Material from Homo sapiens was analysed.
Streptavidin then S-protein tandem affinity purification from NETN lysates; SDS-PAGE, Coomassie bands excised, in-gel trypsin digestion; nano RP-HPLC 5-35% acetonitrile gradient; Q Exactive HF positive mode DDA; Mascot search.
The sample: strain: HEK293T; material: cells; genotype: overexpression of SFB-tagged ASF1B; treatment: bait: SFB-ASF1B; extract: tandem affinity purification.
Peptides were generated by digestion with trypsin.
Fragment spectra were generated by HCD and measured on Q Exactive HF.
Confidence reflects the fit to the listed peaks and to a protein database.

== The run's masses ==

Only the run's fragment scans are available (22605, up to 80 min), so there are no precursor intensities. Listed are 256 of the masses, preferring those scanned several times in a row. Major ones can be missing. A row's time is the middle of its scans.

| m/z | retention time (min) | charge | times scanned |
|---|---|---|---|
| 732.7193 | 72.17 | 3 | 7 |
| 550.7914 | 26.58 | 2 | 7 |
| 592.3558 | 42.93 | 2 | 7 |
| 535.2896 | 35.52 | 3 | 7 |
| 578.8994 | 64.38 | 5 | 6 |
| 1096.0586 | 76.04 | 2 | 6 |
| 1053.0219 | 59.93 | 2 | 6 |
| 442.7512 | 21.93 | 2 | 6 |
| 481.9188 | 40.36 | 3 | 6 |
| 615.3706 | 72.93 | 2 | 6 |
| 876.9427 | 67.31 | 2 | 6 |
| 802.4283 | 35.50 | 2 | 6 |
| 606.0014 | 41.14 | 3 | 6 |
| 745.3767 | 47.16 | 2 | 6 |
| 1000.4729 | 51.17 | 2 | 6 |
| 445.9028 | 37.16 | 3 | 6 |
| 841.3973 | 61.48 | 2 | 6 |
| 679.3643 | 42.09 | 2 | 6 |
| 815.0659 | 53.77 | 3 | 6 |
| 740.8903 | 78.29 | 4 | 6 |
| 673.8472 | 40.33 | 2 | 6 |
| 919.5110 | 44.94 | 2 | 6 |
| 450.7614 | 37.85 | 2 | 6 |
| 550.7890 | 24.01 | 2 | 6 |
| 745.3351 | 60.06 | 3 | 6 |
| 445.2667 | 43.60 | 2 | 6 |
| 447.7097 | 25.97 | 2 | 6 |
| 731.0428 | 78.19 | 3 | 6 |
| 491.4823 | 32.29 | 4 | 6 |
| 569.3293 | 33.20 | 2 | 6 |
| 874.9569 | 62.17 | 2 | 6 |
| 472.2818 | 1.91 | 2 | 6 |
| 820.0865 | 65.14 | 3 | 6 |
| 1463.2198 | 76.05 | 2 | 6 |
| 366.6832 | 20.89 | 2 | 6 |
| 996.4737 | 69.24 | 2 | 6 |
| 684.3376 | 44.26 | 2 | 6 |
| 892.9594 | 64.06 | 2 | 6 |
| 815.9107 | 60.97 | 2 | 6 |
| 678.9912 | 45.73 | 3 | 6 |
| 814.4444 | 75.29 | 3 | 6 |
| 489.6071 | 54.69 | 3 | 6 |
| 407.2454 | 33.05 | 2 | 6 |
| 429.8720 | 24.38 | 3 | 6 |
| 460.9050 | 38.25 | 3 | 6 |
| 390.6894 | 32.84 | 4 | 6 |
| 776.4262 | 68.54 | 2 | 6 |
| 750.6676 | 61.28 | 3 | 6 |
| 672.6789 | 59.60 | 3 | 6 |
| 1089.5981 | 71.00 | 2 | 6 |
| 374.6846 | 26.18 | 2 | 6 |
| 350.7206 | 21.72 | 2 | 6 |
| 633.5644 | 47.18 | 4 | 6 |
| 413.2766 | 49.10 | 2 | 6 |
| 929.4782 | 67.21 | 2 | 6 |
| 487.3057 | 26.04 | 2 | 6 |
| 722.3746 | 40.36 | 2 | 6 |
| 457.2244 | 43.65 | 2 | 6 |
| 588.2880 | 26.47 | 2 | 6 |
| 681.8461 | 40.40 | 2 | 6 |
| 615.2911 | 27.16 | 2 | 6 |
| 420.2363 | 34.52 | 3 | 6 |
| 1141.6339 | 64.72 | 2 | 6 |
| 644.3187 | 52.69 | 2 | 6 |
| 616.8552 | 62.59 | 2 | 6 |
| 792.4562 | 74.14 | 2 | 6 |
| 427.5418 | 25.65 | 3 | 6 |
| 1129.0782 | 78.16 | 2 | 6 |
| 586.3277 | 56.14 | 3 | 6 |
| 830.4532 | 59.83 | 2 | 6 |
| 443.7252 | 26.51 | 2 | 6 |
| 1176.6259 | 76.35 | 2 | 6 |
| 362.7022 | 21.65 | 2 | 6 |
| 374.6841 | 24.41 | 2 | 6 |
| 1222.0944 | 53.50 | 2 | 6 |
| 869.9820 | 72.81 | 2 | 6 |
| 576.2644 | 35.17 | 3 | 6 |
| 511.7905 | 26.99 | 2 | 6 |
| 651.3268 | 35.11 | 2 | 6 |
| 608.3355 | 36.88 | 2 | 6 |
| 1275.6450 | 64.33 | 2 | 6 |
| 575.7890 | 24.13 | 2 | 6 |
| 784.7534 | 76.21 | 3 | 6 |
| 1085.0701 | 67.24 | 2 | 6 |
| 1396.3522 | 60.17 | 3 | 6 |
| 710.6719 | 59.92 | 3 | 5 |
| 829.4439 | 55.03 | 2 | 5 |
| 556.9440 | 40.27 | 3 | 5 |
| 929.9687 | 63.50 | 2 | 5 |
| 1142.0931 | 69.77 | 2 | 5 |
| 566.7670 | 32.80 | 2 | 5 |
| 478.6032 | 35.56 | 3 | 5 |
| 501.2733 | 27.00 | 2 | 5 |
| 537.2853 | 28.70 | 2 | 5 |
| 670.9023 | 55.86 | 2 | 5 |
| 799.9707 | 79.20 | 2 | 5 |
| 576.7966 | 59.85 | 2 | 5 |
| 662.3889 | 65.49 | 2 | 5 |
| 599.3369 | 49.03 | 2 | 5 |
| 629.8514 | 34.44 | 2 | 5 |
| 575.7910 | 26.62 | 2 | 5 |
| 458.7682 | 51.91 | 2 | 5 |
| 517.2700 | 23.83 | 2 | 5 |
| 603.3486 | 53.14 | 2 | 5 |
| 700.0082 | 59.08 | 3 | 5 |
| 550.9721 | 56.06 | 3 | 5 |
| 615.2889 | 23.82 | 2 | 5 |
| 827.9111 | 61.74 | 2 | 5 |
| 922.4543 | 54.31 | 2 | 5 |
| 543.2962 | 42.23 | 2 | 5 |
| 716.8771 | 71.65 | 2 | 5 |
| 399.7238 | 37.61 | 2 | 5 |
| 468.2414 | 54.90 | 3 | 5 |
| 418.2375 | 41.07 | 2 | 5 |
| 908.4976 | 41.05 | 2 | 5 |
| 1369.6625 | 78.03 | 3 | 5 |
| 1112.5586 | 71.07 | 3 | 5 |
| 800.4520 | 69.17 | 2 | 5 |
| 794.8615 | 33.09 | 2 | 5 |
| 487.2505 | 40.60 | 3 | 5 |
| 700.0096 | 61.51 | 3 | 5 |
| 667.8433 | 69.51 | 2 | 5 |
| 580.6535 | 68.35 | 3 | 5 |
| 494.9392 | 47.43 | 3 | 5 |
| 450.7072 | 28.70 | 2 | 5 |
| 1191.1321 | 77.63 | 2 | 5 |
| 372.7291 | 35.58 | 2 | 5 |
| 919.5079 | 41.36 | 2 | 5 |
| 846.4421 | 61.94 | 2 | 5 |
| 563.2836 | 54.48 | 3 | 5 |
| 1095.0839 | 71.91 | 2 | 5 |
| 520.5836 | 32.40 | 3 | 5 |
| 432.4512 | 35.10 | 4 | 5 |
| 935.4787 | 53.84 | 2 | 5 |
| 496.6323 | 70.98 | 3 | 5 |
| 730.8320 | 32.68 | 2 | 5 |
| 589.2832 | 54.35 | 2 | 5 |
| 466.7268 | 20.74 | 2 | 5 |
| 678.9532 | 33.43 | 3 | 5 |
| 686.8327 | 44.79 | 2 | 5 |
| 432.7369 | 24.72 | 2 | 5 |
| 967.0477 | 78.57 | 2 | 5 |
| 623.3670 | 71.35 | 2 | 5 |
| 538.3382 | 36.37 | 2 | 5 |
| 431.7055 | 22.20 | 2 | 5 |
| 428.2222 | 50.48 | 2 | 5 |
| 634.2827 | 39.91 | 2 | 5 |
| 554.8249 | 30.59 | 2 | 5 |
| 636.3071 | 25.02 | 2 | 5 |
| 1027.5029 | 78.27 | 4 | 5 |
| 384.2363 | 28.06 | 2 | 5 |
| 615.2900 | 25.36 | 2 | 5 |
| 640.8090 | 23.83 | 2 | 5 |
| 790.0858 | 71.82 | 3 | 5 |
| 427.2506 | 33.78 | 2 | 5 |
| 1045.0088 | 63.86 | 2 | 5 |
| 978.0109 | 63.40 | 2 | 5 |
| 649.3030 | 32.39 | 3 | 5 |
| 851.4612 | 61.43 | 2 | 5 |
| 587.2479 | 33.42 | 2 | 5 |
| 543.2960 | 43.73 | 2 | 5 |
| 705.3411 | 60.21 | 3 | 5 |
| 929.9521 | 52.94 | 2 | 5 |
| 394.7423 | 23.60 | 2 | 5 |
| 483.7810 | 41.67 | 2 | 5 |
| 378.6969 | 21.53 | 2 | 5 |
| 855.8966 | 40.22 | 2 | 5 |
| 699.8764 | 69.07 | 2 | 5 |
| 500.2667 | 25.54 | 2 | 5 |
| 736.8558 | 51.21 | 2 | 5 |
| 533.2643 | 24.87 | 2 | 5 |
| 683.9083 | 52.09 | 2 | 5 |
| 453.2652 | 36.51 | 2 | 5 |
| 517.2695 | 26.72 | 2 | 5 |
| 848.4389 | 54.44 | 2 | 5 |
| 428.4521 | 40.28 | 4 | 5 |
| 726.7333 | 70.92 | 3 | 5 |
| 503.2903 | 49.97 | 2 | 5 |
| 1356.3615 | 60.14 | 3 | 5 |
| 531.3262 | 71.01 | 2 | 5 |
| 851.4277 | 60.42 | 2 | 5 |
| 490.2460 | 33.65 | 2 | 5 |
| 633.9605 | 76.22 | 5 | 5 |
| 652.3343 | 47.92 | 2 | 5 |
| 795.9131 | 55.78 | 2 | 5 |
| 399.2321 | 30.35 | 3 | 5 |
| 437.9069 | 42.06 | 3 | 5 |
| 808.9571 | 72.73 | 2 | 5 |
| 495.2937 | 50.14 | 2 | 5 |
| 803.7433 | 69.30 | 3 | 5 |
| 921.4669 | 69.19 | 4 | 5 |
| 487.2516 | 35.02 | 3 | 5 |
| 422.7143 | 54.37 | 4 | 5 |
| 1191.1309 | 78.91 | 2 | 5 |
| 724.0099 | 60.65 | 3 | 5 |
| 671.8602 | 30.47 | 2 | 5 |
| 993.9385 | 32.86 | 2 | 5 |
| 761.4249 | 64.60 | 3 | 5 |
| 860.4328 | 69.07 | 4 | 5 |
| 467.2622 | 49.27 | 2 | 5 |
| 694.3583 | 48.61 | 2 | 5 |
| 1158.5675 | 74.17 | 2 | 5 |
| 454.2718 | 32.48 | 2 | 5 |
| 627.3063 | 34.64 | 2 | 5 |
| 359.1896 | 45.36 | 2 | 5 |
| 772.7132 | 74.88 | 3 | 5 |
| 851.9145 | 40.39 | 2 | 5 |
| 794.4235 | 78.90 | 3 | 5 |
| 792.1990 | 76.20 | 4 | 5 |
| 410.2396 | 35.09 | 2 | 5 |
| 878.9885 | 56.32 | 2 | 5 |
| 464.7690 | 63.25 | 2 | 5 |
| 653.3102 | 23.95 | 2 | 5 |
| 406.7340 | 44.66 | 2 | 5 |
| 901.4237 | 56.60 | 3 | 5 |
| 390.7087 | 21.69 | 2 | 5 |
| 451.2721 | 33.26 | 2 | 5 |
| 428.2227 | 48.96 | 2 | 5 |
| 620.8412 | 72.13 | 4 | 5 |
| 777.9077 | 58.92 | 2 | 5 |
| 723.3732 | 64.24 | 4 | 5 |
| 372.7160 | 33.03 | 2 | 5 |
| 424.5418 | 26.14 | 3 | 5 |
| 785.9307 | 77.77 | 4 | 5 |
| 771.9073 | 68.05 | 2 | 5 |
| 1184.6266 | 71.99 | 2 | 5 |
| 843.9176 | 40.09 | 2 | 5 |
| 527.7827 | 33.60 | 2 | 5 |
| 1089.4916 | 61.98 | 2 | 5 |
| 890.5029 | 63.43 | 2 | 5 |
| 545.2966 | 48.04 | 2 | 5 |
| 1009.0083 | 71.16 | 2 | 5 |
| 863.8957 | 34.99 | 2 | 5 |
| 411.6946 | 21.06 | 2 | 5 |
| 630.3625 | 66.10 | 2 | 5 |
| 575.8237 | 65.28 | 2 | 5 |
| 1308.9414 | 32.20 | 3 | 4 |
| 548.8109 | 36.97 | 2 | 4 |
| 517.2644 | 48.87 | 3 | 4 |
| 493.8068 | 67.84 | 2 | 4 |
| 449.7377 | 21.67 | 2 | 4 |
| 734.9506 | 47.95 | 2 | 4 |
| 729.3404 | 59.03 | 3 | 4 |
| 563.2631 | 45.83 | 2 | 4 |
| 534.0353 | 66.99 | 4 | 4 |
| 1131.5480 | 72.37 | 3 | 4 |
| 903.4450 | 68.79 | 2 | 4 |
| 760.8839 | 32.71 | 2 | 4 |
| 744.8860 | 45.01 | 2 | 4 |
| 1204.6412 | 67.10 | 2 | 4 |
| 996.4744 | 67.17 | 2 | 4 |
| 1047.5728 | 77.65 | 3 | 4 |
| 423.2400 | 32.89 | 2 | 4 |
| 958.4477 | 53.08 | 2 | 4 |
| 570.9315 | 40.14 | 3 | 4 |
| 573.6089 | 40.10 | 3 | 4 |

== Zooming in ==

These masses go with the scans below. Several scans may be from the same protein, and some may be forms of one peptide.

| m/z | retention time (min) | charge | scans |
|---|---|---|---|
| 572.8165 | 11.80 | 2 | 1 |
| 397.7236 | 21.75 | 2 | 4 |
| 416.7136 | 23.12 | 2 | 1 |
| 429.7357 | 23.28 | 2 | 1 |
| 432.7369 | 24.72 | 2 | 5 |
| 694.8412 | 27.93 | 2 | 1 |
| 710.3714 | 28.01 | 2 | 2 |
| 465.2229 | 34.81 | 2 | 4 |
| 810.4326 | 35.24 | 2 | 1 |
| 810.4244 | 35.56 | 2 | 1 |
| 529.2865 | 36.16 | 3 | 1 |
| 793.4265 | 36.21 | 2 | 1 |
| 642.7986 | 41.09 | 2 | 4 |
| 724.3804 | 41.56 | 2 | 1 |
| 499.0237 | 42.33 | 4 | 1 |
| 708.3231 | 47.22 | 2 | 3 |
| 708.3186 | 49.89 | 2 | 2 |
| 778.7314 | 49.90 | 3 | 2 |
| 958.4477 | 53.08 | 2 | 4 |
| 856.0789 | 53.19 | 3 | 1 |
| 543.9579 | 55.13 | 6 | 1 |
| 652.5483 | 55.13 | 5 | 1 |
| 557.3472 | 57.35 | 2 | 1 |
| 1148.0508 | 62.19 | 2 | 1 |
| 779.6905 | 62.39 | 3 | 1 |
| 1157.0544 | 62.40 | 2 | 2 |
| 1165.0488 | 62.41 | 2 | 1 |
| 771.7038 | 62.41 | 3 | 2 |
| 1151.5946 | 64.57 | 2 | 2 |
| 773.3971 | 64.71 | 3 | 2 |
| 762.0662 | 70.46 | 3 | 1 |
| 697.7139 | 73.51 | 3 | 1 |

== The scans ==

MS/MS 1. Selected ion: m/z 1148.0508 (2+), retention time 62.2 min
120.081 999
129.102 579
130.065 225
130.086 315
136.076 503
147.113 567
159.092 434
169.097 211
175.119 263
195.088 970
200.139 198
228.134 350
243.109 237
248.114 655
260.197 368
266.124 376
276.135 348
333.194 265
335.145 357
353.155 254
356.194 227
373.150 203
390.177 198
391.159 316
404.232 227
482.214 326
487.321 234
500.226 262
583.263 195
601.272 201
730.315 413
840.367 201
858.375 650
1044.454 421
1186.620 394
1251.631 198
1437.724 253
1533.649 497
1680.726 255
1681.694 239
Possible peptides:
* HGASFTEQWTD(-h2o)GYAFQNLIK (tentative, 60%)
* HGASFTEQWT(-h2o)DGYAFQNLIK (speculative, 25%)
* anything else (speculative, 15%)
Positional isomers that this scan does not fully resolve.
Fragment assignments for the first candidate:
147.113,y1 +K
260.197,y2 +I
487.321,y4 +NL
1251.631,y11
1437.724,y12 +W
195.088,b2 +HG
266.124,b3 +A
353.155,b4 +S
500.226,b5 +F
601.272,b6 +T
730.315,b7 +E
858.375,b8 +Q
1044.454,b9 +W
1533.649,b14
1680.726,b15 +F
129.102,y1-H2O
130.086,y1-NH3
248.114,b3-H2O
335.145,b4-H2O
482.214,b5-H2O
583.263,b6-H2O
840.367,b8-H2O
200.139,int(NL-CO)
228.134,int(NL)
243.109,int(QN)
276.135,int(FQ)
356.194,int(QNL)
390.177,int(FQN)
120.081,imm(F)
136.076,imm(Y)
159.092,imm(W)

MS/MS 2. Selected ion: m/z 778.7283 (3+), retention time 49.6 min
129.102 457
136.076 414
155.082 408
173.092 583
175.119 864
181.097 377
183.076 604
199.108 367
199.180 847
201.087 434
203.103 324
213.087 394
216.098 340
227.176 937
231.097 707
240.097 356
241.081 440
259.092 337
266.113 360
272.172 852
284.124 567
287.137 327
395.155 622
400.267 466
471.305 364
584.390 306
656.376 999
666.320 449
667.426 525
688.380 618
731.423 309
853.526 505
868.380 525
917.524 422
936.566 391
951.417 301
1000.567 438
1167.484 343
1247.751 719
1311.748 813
Possible peptides:
* EATEEQSALPTLM(ox)SVM(ox)LAKPR (good, 90%)
Fragment assignments:
175.119,y1 +R
272.172,y2 +P
400.267,y3 +K
471.305,y4 +A
584.390,y5 +L
731.423,y6 +M(ox)
917.524,y8 +SV
688.380,y12(2+)
201.087,b2 +EA
667.426,y6-CH4SO
853.526,y8-CH4SO
1000.567,y9-CH4SO
1311.748,y12-CH4SO
656.376,y12-CH4SO(2+)
183.076,b2-H2O
284.124,b3-H2O
173.092,a2
287.137,int(QSA)

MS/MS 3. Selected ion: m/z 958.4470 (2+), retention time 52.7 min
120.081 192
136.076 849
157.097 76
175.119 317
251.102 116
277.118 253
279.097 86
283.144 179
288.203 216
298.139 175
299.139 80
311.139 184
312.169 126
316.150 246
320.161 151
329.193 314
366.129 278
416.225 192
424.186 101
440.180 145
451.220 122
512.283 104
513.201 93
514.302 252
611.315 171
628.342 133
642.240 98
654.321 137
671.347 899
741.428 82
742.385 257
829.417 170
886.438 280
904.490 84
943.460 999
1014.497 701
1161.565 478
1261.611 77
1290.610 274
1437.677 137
Possible peptides:
* ISDYFEFAGGSAPGTSPGR (firm, 99%)
Fragment assignments:
175.119,y1 +R
329.193,y3 +PG
416.225,y4 +S
671.347,y7 +PGT
742.385,y8 +A
829.417,y9 +S
886.438,y10 +G
943.460,y11 +G
1014.497,y12 +A
1161.565,y13 +F
1290.610,y14 +E
1437.677,y15 +F
316.150,b3 +ISD
312.169,y3-NH3
654.321,y7-NH3
298.139,b3-H2O
251.102,int(DY-CO)
277.118,int(FE)
279.097,int(DY)
283.144,int(YF-CO)
311.139,int(YF)
366.129,int(SDY)
424.186,int(FEF)
440.180,int(YFE)
513.201,int(SDYF)
120.081,imm(F)
136.076,imm(Y)

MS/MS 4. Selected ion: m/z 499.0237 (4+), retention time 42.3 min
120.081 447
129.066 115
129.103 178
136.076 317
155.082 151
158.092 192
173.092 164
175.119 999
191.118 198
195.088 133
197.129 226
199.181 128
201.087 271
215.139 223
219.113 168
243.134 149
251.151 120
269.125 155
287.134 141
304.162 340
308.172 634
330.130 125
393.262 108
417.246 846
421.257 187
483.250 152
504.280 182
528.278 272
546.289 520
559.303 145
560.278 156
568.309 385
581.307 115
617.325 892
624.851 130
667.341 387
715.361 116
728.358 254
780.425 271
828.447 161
Possible peptides:
* LGHLKKEEAEIQAELER (firm, 99%)
Fragment assignments:
175.119,y1 +R
304.162,y2 +E
417.246,y3 +L
546.289,y4 +E
617.325,y5 +A
308.172,b3 +LGH
421.257,b4 +L
568.309,b10(2+)
624.851,b11(2+) +I
158.092,y1-NH3
287.134,y2-NH3
528.278,y4-H2O
728.358,y6-NH3
559.303,b10-H2O(2+)
393.262,a4
173.092,int(EA-CO)
195.088,int(GH)
201.087,int(EA)
215.139,int(EI-CO)
243.134,int(EI)
251.151,int(HL)
330.130,int(EEA)

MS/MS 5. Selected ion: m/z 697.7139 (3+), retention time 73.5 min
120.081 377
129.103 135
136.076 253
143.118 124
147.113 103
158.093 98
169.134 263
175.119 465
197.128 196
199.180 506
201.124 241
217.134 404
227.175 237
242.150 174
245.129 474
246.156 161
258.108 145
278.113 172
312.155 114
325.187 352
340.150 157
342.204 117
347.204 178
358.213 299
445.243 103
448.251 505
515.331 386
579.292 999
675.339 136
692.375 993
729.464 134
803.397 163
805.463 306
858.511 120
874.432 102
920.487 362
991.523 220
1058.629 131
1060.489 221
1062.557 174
Possible peptides:
* ILPFLSTEQAADILMTTAR (firm, 99%)
Fragment assignments:
175.119,y1 +R
246.156,y2 +A
347.204,y3 +T
448.251,y4 +T
579.292,y5 +M
692.375,y6 +L
805.463,y7 +I
920.487,y8 +D
991.523,y9 +A
1062.557,y10 +A
227.175,b2 +IL
158.093,y1-NH3
199.180,a2
201.124,int(LS)
217.134,int(PF-CO)
245.129,int(PF)
258.108,int(EQ)
342.204,int(DIL)
358.213,int(LPF)
445.243,int(PFLS)
675.339,int(PFLSTE)
120.081,imm(F)

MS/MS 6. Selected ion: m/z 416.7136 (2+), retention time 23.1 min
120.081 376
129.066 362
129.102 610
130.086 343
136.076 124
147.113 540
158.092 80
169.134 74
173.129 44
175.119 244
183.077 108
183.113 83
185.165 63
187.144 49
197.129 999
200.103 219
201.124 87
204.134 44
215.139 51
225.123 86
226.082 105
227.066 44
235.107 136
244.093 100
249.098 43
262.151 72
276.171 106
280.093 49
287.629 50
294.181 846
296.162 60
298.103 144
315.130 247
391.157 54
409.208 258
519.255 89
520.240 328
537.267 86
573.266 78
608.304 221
Possible peptides:
* QALEESR (speculative, 30%)
* QAIEESR (speculative, 30%)
* KPSSEER (speculative, 30%)
Fragment assignments for the first candidate:
175.119,y1 +R
262.151,y2 +S
520.240,y4 +EE
200.103,b2 +QA
158.092,y1-NH3
183.077,b2-NH3
296.162,b3-NH3

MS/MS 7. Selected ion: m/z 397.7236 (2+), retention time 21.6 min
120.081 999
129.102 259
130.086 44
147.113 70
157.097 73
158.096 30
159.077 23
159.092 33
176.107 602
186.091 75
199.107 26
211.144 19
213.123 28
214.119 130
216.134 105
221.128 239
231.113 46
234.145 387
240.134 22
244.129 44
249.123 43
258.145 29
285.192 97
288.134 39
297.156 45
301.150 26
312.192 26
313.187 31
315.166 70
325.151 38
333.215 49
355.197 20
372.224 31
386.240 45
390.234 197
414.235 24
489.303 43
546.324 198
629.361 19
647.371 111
Possible peptides:
* FTGVGVSK (firm, 99%)
Fragment assignments:
147.113,y1 +K
234.145,y2 +S
333.215,y3 +V
390.234,y4 +G
489.303,y5 +V
546.324,y6 +G
647.371,y7 +T
249.123,b2 +FT
129.102,y1-H2O
130.086,y1-NH3
216.134,y2-H2O
372.224,y4-H2O
629.361,y7-H2O
231.113,b2-H2O
288.134,b3-H2O
221.128,a2
157.097,int(GV)
159.077,int(TG)
214.119,int(GVG)
240.134,int(TGV-H2O)
244.129,int(GVS)
258.145,int(TGV)
313.187,int(GVGV)
315.166,int(TGVG)
120.081,imm(F)

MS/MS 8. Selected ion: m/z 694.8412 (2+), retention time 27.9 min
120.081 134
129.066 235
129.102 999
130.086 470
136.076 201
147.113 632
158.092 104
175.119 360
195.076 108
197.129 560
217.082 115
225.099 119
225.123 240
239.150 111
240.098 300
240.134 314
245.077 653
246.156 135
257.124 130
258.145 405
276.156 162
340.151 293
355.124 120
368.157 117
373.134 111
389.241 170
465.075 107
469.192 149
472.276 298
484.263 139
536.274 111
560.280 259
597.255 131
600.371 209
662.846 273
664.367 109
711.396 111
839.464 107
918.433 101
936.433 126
Possible peptides:
* (pyro)-QIDEQQKM(ox)LEK (firm, 99%)
Fragment assignments:
147.113,y1 +K
276.156,y2 +E
389.241,y3 +L
536.274,y4 +M(ox)
664.367,y5 +K
225.123,b2 +(pyro)-QI
340.151,b3 +D
469.192,b4 +E
597.255,b5 +Q
129.102,y1-H2O
130.086,y1-NH3
258.145,y2-H2O
472.276,y4-CH4SO
600.371,y5-CH4SO
197.129,a2
662.846,prec-CH4SO(2+)
355.124,int(DEQ-H2O)
373.134,int(DEQ)

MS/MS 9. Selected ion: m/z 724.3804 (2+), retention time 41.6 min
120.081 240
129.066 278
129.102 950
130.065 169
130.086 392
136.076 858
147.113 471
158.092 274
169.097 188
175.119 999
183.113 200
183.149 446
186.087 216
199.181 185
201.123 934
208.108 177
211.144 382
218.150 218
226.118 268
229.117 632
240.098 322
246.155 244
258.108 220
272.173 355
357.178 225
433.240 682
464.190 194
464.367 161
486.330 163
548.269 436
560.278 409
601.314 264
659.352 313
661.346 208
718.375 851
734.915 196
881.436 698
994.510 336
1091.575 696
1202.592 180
Possible peptides:
* VEQPLYGLDGSAAK (firm, 99%)
Fragment assignments:
147.113,y1 +K
218.150,y2 +A
433.240,y5 +GSA
548.269,y6 +D
661.346,y7 +L
718.375,y8 +G
881.436,y9 +Y
994.510,y10 +L
1091.575,y11 +P
229.117,b2 +VE
357.178,b3 +Q
129.102,y1-H2O
130.086,y1-NH3
1202.592,y12-NH3
601.314,y12-H2O(2+)
201.123,a2
183.149,int(PL-CO)
211.144,int(PL)
226.118,int(QP)
240.098,int(EQ-H2O)
258.108,int(EQ)
136.076,imm(Y)

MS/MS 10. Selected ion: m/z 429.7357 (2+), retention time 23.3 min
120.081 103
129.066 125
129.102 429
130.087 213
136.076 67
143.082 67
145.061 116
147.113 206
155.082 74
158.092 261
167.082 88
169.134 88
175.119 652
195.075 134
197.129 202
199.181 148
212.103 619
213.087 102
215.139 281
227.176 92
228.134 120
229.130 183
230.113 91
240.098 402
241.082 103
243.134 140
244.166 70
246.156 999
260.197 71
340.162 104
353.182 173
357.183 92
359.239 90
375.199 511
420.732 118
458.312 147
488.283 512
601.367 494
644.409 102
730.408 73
Possible peptides:
* QELLEAR (firm, 99%)
Fragment assignments:
175.119,y1 +R
246.156,y2 +A
375.199,y3 +E
488.283,y4 +L
601.367,y5 +L
730.408,y6 +E
158.092,y1-NH3
229.130,y2-NH3
240.098,b2-H2O
241.082,b2-NH3
353.182,b3-H2O
230.113,a2
420.732,prec-H2O(2+)
199.181,int(LL-CO)
215.139,int(EL-CO)
227.176,int(LL)
243.134,int(EL)

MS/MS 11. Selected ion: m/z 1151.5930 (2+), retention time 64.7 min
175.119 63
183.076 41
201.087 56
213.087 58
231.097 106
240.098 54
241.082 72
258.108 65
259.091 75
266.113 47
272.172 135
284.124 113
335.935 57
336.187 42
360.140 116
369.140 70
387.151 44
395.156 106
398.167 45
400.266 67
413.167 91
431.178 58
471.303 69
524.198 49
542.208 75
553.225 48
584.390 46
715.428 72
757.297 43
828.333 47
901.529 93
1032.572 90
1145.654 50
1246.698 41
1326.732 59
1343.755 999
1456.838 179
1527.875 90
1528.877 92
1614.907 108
Relative to scan 2, the neutral mass is about 31.99 Da lighter. Shared peaks include that scan's b2, y1, y2, y3, y4 and y5.
Possible peptides:
* EATEEQSALPTLMSVMLAKPR (firm, 99%)
Fragment assignments:
175.119,y1 +R
272.172,y2 +P
400.266,y3 +K
471.303,y4 +A
584.390,y5 +L
715.428,y6 +M
901.529,y8 +SV
1032.572,y9 +M
1145.654,y10 +L
1246.698,y11 +T
1343.755,y12 +P
1456.838,y13 +L
1527.875,y14 +A
1614.907,y15 +S
201.087,b2 +EA
431.178,b4 +TE
1326.732,y12-NH3
183.076,b2-H2O
284.124,b3-H2O
413.167,b4-H2O
542.208,b5-H2O
757.297,b7-H2O
828.333,b8-H2O
213.087,int(TE-H2O)
231.097,int(TE)
240.098,int(EQ-H2O)
241.082,int(EE-H2O)
258.108,int(EQ)
259.091,int(EE)
360.140,int(TEE)
369.140,int(EEQ-H2O)
387.151,int(EEQ)
1528.877,y14 13C

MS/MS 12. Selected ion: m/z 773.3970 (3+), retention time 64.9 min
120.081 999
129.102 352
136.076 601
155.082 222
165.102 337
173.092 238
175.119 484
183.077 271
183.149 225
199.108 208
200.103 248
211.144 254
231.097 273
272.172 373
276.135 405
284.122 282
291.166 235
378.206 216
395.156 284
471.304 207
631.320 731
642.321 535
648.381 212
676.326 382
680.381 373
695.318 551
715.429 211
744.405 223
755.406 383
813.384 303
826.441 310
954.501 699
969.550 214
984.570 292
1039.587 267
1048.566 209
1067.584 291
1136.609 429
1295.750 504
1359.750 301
Relative to scan 2, this peptide measures about 15.99 Da lighter. The peaks in common include that scan's y1, y2 and y4. Moved by the same mass, divided by the ion's charge: scan 2's y6 to 715.429, y12(2+) to 680.381.
Possible peptides:
* EATEEQSALPTLM(ox)SVMLAKPR (good, 85%)
* anything else (speculative, 15%)
Fragment assignments:
175.119,y1 +R
272.172,y2 +P
471.304,y4 +AK
715.429,y6 +ML
1048.566,y9 +M(ox)SV
1359.750,y12 +PTL
680.381,y12(2+)
984.570,y9-CH4SO
1295.750,y12-CH4SO
648.381,y12-CH4SO(2+)
183.077,b2-H2O
284.122,b3-H2O
173.092,a2

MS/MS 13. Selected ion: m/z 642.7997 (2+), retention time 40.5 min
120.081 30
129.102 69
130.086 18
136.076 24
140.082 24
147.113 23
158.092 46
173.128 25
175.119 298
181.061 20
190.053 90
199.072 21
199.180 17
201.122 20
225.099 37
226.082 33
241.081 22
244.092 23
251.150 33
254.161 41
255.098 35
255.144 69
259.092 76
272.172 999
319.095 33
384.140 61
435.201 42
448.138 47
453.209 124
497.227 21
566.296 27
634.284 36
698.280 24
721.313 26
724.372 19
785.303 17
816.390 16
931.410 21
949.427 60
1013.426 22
Possible peptides:
* (ac)-M(ox)EELHSLDPR (firm, 99%)
Fragment assignments:
175.119,y1 +R
272.172,y2 +P
724.372,y6
190.053,b1 +(ac)-M(ox)
319.095,b2 +E
448.138,b3 +E
698.280,b5 +LH
1013.426,b8 +SLD
158.092,y1-NH3
254.161,y2-H2O
255.144,y2-NH3
255.098,b2-CH4SO
384.140,b3-CH4SO
497.227,b4-CH4SO
721.313,b6-CH4SO
949.427,b8-CH4SO
634.284,prec-NH3(2+)
173.128,int(SL-CO)
201.122,int(SL)
225.099,int(HS)
241.081,int(EE-H2O)
251.150,int(LH)
259.092,int(EE)
453.209,int(HSLD)

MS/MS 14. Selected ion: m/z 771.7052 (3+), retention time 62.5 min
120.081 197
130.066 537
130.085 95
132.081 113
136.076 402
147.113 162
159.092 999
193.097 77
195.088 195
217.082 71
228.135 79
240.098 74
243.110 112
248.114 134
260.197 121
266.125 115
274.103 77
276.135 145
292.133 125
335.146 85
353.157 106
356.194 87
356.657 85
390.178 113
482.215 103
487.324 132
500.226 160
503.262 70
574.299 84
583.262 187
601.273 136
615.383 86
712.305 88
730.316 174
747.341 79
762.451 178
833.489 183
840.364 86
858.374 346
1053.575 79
Possible peptides:
* HGASFTEQWTDGYAFQNLIK (firm, 99%)
Fragment assignments:
147.113,y1 +K
260.197,y2 +I
487.324,y4 +NL
615.383,y5 +Q
762.451,y6 +F
833.489,y7 +A
1053.575,y9 +GY
195.088,b2 +HG
266.125,b3 +A
353.157,b4 +S
500.226,b5 +F
601.273,b6 +T
730.316,b7 +E
858.374,b8 +Q
130.085,y1-NH3
248.114,b3-H2O
335.146,b4-H2O
482.215,b5-H2O
583.262,b6-H2O
292.133,b6-H2O(2+)
712.305,b7-H2O
356.657,b7-H2O(2+)
840.364,b8-H2O
217.082,int(TD)
228.135,int(NL)
243.110,int(QN)
274.103,int(TDG)
276.135,int(FQ)
356.194,int(QNL)
390.178,int(FQN)
503.262,int(FQNL)
120.081,imm(F)
136.076,imm(Y)
159.092,imm(W)

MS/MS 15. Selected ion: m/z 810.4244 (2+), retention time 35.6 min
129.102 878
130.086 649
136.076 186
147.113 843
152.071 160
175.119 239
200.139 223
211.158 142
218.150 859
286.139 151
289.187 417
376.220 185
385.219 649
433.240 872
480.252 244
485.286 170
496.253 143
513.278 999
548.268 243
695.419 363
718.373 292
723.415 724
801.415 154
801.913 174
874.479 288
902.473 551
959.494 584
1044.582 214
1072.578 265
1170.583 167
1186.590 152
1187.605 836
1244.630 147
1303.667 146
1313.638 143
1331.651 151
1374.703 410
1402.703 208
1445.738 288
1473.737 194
Possible peptides: not identified

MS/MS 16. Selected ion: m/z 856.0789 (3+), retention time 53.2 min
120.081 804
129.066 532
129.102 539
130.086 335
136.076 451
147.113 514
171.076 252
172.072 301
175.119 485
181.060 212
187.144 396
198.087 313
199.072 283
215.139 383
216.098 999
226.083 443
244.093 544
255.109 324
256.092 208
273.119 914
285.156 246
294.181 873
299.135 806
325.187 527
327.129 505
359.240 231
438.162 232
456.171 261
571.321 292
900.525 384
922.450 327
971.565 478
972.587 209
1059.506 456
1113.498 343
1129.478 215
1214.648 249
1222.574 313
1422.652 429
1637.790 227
Possible peptides:
* TNGAENETLTLAEYHEQEEIFK (good, 90%)
Fragment assignments:
147.113,y1 +K
294.181,y2 +F
922.450,y7
1059.506,y8 +H
1222.574,y9 +Y
1422.652,y11 +AE
216.098,b2 +TN
273.119,b3 +G
129.102,y1-H2O
130.086,y1-NH3
198.087,b2-H2O
199.072,b2-NH3
255.109,b3-H2O
256.092,b3-NH3
327.129,b4-NH3
456.171,b5-NH3
129.066,int(GA)
172.072,int(NG)
187.144,int(TL-CO)
215.139,int(TL)
226.083,int(EN-H2O)
244.093,int(EN)
120.081,imm(F)
136.076,imm(Y)

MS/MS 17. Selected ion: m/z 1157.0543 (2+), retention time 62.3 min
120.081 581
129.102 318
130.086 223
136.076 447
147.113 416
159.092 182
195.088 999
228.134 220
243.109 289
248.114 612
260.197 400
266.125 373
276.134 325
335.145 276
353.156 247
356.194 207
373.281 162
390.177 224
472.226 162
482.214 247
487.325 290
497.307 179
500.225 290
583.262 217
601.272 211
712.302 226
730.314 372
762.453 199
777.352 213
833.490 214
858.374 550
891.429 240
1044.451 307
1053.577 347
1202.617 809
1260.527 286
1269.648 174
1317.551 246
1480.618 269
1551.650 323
The same neutral mass as scan 14, at another charge and at about the same time. Shared peaks include scan 14's b7, b8, y1, y2, y4, y6, y7 and y9.
Possible peptides:
* HGASFTEQWTDGYAFQNLIK (firm, 99%)
Fragment assignments:
147.113,y1 +K
260.197,y2 +I
373.281,y3 +L
487.325,y4 +N
762.453,y6 +FQ
833.490,y7 +A
1053.577,y9 +GY
1269.648,y11 +TD
195.088,b2 +HG
266.125,b3 +A
353.156,b4 +S
500.225,b5 +F
601.272,b6 +T
730.314,b7 +E
858.374,b8 +Q
1044.451,b9 +W
1260.527,b11 +TD
1317.551,b12 +G
1480.618,b13 +Y
1551.650,b14 +A
129.102,y1-H2O
130.086,y1-NH3
248.114,b3-H2O
335.145,b4-H2O
482.214,b5-H2O
583.262,b6-H2O
712.302,b7-H2O
228.134,int(NL)
243.109,int(QN)
276.134,int(FQ)
356.194,int(QNL)
390.177,int(FQN)
120.081,imm(F)
136.076,imm(Y)
159.092,imm(W)

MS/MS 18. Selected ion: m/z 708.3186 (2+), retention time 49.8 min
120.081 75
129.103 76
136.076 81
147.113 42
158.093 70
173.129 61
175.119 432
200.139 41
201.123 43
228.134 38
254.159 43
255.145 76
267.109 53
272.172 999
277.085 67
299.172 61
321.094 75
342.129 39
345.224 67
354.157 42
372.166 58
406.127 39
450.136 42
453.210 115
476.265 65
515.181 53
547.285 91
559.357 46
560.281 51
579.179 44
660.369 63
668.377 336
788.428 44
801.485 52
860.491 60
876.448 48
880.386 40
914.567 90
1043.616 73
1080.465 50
Against scan 13, the neutral mass is about 131.04 Da heavier. Shared peaks include that scan's y1 and y2. Shifted by that mass: scan 13's b1 to 321.094 (b2 here), b2 to 450.136 (b3 here), b3 to 579.179 (b4 here).
Possible peptides:
* (ac)-MM(ox)EELHSLDPR (tentative, 55%)
* (ac)-M(ox)MEELHSLDPR (tentative, 40%)
Positional isomers that this scan does not fully resolve.
Fragment assignments for the first candidate:
175.119,y1 +R
272.172,y2 +P
321.094,b2 +(ac)-MM(ox)
450.136,b3 +E
579.179,b4 +E
158.093,y1-NH3
254.159,y2-H2O
255.145,y2-NH3
515.181,b4-CH4SO
1080.465,b9-CH4SO
173.129,int(SL-CO)
201.123,int(SL)
277.085,int(M(ox)E)
406.127,int(M(ox)EE)
453.210,int(HSLD)

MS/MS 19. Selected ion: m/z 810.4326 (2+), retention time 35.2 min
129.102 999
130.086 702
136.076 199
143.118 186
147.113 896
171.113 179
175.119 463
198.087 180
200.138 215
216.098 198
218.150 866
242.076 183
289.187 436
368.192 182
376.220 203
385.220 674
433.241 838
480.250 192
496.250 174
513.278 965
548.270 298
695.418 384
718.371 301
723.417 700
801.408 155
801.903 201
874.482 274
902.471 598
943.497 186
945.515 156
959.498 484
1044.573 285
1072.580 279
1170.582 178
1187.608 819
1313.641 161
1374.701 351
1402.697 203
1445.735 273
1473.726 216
Possible peptides: none found

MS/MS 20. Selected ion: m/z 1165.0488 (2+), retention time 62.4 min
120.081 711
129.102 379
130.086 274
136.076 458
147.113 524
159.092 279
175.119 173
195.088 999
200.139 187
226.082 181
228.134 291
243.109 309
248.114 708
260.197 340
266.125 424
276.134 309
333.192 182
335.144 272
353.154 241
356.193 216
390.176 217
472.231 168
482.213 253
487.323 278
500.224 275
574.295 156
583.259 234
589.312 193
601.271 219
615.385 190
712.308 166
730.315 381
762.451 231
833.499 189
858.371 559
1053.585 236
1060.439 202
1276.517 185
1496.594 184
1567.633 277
Compared with scan 17, the neutral mass is about 15.99 Da heavier. The peaks in common include that scan's b7, b8, y1, y2, y4, y6, y7 and y9. Moved by the same mass: that scan's b9 to 1060.439, b11 to 1276.517, b13 to 1496.594, b14 to 1567.633.
Possible peptides:
* HGASFTEQW(ox)TDGYAFQNLIK (good, 90%)
Fragment assignments:
147.113,y1 +K
260.197,y2 +I
487.323,y4 +NL
615.385,y5 +Q
762.451,y6 +F
833.499,y7 +A
1053.585,y9 +GY
195.088,b2 +HG
266.125,b3 +A
353.154,b4 +S
500.224,b5 +F
601.271,b6 +T
730.315,b7 +E
858.371,b8 +Q
1060.439,b9 +W(ox)
1276.517,b11 +TD
1496.594,b13 +GY
1567.633,b14 +A
129.102,y1-H2O
130.086,y1-NH3
248.114,b3-H2O
335.144,b4-H2O
482.213,b5-H2O
583.259,b6-H2O
712.308,b7-H2O
472.231,a5
200.139,int(NL-CO)
228.134,int(NL)
243.109,int(QN)
276.134,int(FQ)
356.193,int(QNL)
390.176,int(FQN)
120.081,imm(F)
136.076,imm(Y)
159.092,imm(W)

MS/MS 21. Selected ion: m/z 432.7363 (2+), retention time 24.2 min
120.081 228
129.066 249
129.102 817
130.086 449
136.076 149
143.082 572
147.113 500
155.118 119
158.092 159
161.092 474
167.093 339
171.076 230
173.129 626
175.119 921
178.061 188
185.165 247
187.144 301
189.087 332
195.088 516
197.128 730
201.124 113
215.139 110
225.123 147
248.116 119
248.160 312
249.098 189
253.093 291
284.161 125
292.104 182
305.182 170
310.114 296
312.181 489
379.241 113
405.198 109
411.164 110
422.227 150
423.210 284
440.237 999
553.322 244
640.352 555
Possible peptides:
* (pyro)-QISIQHR (firm, 98%)
Fragment assignments:
175.119,y1 +R
312.181,y2 +H
440.237,y3 +Q
553.322,y4 +I
640.352,y5 +S
225.123,b2 +(pyro)-QI
158.092,y1-NH3
422.227,y3-H2O
423.210,y3-NH3
197.128,a2
284.161,a3

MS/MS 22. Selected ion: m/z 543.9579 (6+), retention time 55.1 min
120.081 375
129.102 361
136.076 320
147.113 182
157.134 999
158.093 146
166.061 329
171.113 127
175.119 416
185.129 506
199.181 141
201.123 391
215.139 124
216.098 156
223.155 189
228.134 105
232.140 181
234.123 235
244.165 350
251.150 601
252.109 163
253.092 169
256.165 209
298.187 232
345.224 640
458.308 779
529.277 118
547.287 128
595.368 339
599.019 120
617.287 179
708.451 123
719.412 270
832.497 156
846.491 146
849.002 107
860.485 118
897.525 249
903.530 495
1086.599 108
Possible peptides:
* IHNEDNSQFKDHPTLNDRYLLLHLLGR (good, 90%)
Fragment assignments:
175.119,y1 +R
232.140,y2 +G
345.224,y3 +L
458.308,y4 +L
595.368,y5 +H
298.187,y5(2+)
708.451,y6 +L
849.002,y14(2+)
897.525,y15(2+) +P
251.150,b2 +IH
158.093,y1-NH3
223.155,a2
171.113,int(LG)
215.139,int(TL)
216.098,int(SQ)
228.134,int(LN)
252.109,int(HN)
253.092,int(DH)
120.081,imm(F)
136.076,imm(Y)

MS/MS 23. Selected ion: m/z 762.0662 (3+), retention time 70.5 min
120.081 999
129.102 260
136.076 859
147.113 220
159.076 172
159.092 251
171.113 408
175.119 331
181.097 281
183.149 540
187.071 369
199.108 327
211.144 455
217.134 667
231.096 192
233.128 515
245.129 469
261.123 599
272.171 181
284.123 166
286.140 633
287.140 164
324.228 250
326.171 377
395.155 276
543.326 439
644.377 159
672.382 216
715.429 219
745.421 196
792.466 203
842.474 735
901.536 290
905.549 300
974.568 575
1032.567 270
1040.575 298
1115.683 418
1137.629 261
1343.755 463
Possible peptides:
* EATE(-h2o)EQSALPTLMSVMLAKPR (speculative, 15%)
* EAT(-h2o)EEQSALPTLMSVMLAKPR (speculative, 10%)
* E(-h2o)ATEEQSALPTLMSVMLAKPR (speculative, 5%)
* anything else (fair, 70%)
Positional isomers that this scan does not fully resolve.
Fragment assignments for the first candidate:
175.119,y1 +R
272.171,y2 +P
715.429,y6
901.536,y8 +SV
1032.567,y9 +M
1343.755,y12 +PTL
672.382,y12(2+)
284.123,b3-H2O
395.155,b4-H2O

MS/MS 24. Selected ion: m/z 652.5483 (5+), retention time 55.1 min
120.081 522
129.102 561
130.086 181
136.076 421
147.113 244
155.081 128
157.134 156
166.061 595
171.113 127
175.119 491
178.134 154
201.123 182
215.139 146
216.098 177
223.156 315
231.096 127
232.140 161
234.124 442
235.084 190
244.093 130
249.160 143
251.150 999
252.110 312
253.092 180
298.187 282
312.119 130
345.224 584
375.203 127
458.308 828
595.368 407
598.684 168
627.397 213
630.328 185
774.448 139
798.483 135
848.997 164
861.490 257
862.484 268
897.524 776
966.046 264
Same neutral mass as scan 22, in a different charge state and at about the same time. The peaks in common include that scan's y1, y2, y3, y4, y5, y5(2+), y14(2+) and y15(2+).
Possible peptides:
* IHNEDNSQFKDHPTLNDRYLLLHLLGR (good, 90%)
Fragment assignments:
175.119,y1 +R
232.140,y2 +G
345.224,y3 +L
458.308,y4 +L
595.368,y5 +H
298.187,y5(2+)
627.397,y10(2+)
848.997,y14(2+)
897.524,y15(2+) +P
598.684,y15(3+)
966.046,y16(2+) +H
251.150,b2 +IH
223.156,a2
171.113,int(LG)
215.139,int(TL)
216.098,int(SQ)
244.093,int(NE)
252.110,int(HN)
253.092,int(DH)
120.081,imm(F)
136.076,imm(Y)

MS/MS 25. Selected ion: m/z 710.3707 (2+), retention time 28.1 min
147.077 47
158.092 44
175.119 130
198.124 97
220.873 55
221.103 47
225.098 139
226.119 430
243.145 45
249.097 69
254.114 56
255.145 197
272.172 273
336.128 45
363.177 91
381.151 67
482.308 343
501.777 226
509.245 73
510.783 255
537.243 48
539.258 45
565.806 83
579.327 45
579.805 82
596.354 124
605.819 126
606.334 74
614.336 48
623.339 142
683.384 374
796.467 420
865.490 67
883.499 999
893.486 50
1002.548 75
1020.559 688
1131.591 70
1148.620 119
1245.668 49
Possible peptides:
* SSPQHSLSNPLPR (firm, 99%)
Fragment assignments:
175.119,y1 +R
272.172,y2 +P
482.308,y4 +PL
596.354,y5 +N
683.384,y6 +S
796.467,y7 +L
883.499,y8 +S
1020.559,y9 +H
510.783,y9(2+)
1148.620,y10 +Q
1245.668,y11 +P
623.339,y11(2+)
537.243,b5
158.092,y1-NH3
255.145,y2-NH3
579.327,y5-NH3
865.490,y8-H2O
1002.548,y9-H2O
501.777,y9-H2O(2+)
1131.591,y10-NH3
565.806,y10-H2O(2+)
614.336,y11-H2O(2+)
254.114,b3-H2O
509.245,b10-H2O(2+)
147.077,a2
198.124,int(PQ-CO)
225.098,int(HS)
226.119,int(PQ)
363.177,int(PQH)

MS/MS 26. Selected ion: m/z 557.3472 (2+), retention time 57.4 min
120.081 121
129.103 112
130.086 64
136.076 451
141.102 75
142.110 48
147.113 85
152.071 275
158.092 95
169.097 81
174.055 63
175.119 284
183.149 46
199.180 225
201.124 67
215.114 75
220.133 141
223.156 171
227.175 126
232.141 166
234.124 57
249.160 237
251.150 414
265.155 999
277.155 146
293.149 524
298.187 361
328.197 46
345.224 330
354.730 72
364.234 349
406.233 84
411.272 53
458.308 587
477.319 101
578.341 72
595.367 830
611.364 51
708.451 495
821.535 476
Possible peptides: not identified

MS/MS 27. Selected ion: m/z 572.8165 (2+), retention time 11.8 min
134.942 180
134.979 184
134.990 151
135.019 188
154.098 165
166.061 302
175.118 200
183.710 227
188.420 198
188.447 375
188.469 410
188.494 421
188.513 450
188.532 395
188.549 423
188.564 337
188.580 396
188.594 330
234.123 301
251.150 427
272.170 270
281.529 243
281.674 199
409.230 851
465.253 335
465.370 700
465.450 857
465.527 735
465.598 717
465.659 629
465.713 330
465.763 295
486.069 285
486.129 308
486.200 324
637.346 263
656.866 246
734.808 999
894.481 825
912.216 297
Possible peptides:
* IHKELDHPR (firm, 99%)
Fragment assignments:
175.118,y1 +R
272.170,y2 +P
409.230,y3 +H
637.346,y5 +LD
894.481,y7 +KE
251.150,b2 +IH

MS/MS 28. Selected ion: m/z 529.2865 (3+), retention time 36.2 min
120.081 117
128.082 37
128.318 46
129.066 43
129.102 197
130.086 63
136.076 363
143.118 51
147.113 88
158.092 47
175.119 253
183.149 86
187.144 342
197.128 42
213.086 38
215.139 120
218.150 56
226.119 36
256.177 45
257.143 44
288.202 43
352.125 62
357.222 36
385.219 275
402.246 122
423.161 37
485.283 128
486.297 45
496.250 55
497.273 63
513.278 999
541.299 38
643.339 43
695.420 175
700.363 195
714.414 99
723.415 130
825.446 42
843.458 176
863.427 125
Possible peptides:
* RVEQPLYGLD(-h2o)GSAAK (tentative, 55%)
* RVEQPLYGLDGS(-h2o)AAK (speculative, 30%)
* anything else (speculative, 15%)
Positional isomers that this scan does not fully resolve.
Fragment assignments for the first candidate:
147.113,y1 +K
218.150,y2 +A
643.339,y7
700.363,y8 +G
863.427,y9 +Y
256.177,b2 +RV
385.219,b3 +E
513.278,b4 +Q
257.143,b4(2+)
723.415,b6 +PL
129.102,y1-H2O
130.086,y1-NH3
120.081,b2-NH3(2+)
496.250,b4-NH3
357.222,a3
485.283,a4
695.420,a6
226.119,int(QP)
136.076,imm(Y)

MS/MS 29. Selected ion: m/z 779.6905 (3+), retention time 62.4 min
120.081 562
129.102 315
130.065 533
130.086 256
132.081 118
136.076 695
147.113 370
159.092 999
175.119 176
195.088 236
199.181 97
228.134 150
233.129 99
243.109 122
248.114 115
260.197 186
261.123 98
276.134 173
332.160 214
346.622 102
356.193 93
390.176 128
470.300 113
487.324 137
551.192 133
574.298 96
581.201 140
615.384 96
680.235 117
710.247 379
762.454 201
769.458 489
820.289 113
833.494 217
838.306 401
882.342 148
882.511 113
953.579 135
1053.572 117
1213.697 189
Possible peptides:
* HGASFTEQWTDGYAFQNLIK with an aluminium ion in place of three protons (+23.958 Da); the site is not settled (tentative, 40%)
* anything else (tentative, 60%)
Fragment assignments:
147.113,y1 +K
260.197,y2 +I
487.324,y4 +NL
615.384,y5 +Q
762.454,y6 +F
833.494,y7 +A
1053.572,y9 +GY
195.088,b2 +HG
882.342,b8
129.102,y1-H2O
130.086,y1-NH3
470.300,y4-NH3
248.114,b3-H2O
228.134,int(NL)
243.109,int(QN)
276.134,int(FQ)
356.193,int(QNL)
390.176,int(FQN)
120.081,imm(F)
136.076,imm(Y)
159.092,imm(W)

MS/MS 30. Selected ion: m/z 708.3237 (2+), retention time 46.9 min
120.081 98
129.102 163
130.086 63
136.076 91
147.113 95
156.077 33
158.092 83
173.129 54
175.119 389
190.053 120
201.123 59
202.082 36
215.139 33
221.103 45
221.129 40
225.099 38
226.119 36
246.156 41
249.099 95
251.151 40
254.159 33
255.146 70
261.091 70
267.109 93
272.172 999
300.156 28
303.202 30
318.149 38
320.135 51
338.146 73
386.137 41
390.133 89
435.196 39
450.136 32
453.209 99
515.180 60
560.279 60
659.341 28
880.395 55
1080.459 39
Compared with scan 13, this peptide measures about 131.05 Da heavier. Shared peaks include scan 13's b1, y1 and y2. Shifted by that mass: scan 13's b2 to 450.136 (b3 here).
Possible peptides:
* (ac)-M(ox)MEELHSLDPR (good, 85%)
* anything else (speculative, 15%)
Fragment assignments:
175.119,y1 +R
272.172,y2 +P
190.053,b1 +(ac)-M(ox)
450.136,b3 +ME
158.092,y1-NH3
254.159,y2-H2O
255.146,y2-NH3
386.137,b3-CH4SO
515.180,b4-CH4SO
173.129,int(SL-CO)
201.123,int(SL)
225.099,int(HS)
251.151,int(LH)
261.091,int(ME)
390.133,int(MEE)
453.209,int(HSLD)

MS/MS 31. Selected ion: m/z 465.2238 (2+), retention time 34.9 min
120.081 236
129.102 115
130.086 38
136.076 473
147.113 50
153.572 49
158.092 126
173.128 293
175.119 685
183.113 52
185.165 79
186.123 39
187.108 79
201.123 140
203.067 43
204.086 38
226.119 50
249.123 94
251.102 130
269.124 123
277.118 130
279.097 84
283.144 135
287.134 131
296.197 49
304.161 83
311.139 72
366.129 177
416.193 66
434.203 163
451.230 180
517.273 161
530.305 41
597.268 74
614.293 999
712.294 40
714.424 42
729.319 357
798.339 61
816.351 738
Possible peptides:
* ISDYFER (firm, 99%)
Fragment assignments:
175.119,y1 +R
304.161,y2 +E
451.230,y3 +F
614.293,y4 +Y
729.319,y5 +D
816.351,y6 +S
201.123,b2 +IS
158.092,y1-NH3
287.134,y2-NH3
434.203,y3-NH3
597.268,y4-NH3
712.294,y5-NH3
798.339,y6-H2O
183.113,b2-H2O
173.128,a2
203.067,int(SD)
249.123,int(FE-CO)
251.102,int(DY-CO)
277.118,int(FE)
279.097,int(DY)
283.144,int(YF-CO)
311.139,int(YF)
366.129,int(SDY)
120.081,imm(F)
136.076,imm(Y)

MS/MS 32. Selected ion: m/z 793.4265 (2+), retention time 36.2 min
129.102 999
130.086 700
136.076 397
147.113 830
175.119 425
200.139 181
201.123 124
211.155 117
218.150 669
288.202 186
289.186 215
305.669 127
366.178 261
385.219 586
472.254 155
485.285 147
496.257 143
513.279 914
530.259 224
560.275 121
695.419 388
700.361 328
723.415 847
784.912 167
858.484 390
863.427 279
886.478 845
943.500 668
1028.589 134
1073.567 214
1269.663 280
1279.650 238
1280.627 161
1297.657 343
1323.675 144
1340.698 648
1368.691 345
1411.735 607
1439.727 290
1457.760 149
Possible peptides:
* RVEQPLYGLD(-h2o)GSAAK (tentative, 55%)
* RVEQPLYGLDGS(-h2o)AAK (speculative, 30%)
Positional isomers that this scan does not fully resolve.
Fragment assignments for the first candidate:
147.113,y1 +K
218.150,y2 +A
289.186,y3 +A
530.259,y6 +D(-h2o)GS
700.361,y8 +GL
863.427,y9 +Y
1073.567,y11 +PL
385.219,b3 +RVE
513.279,b4 +Q
723.415,b6 +PL
886.478,b7 +Y
943.500,b8 +G
472.254,b8(2+)
1297.657,b12
1368.691,b13 +A
1439.727,b14 +A
129.102,y1-H2O
130.086,y1-NH3
200.139,y2-H2O
201.123,y2-NH3
1411.735,y14-H2O
1279.650,b12-H2O
1280.627,b12-NH3
485.285,a4
695.419,a6
858.484,a7
1269.663,a12
1340.698,a13
784.912,prec-NH3(2+)
136.076,imm(Y)

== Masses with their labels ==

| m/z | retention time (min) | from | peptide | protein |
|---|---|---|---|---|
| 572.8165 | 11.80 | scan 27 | IHKELDHPR | TLK2 (or a close relative) |
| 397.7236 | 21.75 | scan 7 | FTGVGVSK | TLK2 |
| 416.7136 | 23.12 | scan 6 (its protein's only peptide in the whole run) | QALEESR (only a guess) | CROCC2 (or a close relative), if the peptide is right (rests on one peptide) |
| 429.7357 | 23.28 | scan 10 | QELLEAR | TLK2 (or a close relative) |
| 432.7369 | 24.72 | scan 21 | (pyro)-QISIQHR | TLK2 (or a close relative) |
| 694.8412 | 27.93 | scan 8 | (pyro)-QIDEQQKM(ox)LEK | TLK2 |
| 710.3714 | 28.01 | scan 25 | SSPQHSLSNPLPR | TLK2 |
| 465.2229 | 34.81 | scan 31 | ISDYFER | a variant or close relative of TLK2 |
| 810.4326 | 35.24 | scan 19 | unassigned | - |
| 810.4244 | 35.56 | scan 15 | unassigned | - |
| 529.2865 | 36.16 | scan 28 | RVEQPLYGLD(-h2o)GSAAK (site uncertain) | TLK2 |
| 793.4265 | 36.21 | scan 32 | RVEQPLYGLD(-h2o)GSAAK (site uncertain) | TLK2 |
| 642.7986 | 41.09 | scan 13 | (ac)-M(ox)EELHSLDPR | TLK2 |
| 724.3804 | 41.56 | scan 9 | VEQPLYGLDGSAAK | TLK2 |
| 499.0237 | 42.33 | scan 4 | LGHLKKEEAEIQAELER | TLK2 (or a close relative) |
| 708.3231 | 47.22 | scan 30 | (ac)-M(ox)MEELHSLDPR | TLK2 |
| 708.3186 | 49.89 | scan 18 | (ac)-MM(ox)EELHSLDPR (site uncertain) | TLK2 |
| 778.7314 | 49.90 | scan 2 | EATEEQSALPTLM(ox)SVM(ox)LAKPR | TLK2 |
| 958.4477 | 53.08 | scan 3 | ISDYFEFAGGSAPGTSPGR | TLK2 |
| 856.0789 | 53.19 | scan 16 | TNGAENETLTLAEYHEQEEIFK | a variant or close relative of TLK2 |
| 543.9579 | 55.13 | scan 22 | IHNEDNSQFKDHPTLNDRYLLLHLLGR | TLK2 |
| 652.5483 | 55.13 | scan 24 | IHNEDNSQFKDHPTLNDRYLLLHLLGR | TLK2 |
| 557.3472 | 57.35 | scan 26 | unassigned | - |
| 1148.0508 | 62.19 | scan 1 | HGASFTEQWTD(-h2o)GYAFQNLIK (site uncertain) | TLK2 |
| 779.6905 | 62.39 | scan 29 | HGASFTEQWTDGYAFQNLIK with an aluminium ion in place of three protons (+23.958 Da); the site is not settled (only a guess) | TLK2, if the peptide is right |
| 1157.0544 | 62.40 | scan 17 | HGASFTEQWTDGYAFQNLIK | TLK2 |
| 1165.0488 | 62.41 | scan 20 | HGASFTEQW(ox)TDGYAFQNLIK | TLK2 |
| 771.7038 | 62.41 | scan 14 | HGASFTEQWTDGYAFQNLIK | TLK2 |
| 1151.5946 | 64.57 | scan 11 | EATEEQSALPTLMSVMLAKPR | TLK2 |
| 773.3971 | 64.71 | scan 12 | EATEEQSALPTLM(ox)SVMLAKPR | TLK2 |
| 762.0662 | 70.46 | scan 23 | EATE(-h2o)EQSALPTLMSVMLAKPR (only a guess) | TLK2, if the peptide is right |
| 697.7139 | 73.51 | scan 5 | ILPFLSTEQAADILMTTAR | PATL1 |

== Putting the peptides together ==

- Scans 1, 2, 3, 4, 7, 8, 9, 10, 11, 12, 13, 14, 16, 17, 18, 20, 21, 22, 24, 25, 27, 28, 30, 31 and 32: 17 peptides of Serine/threonine-protein kinase tousled-like 2 (TLK2, Q86UE8) or of its close relatives. Scans 23 and 29 may belong here too.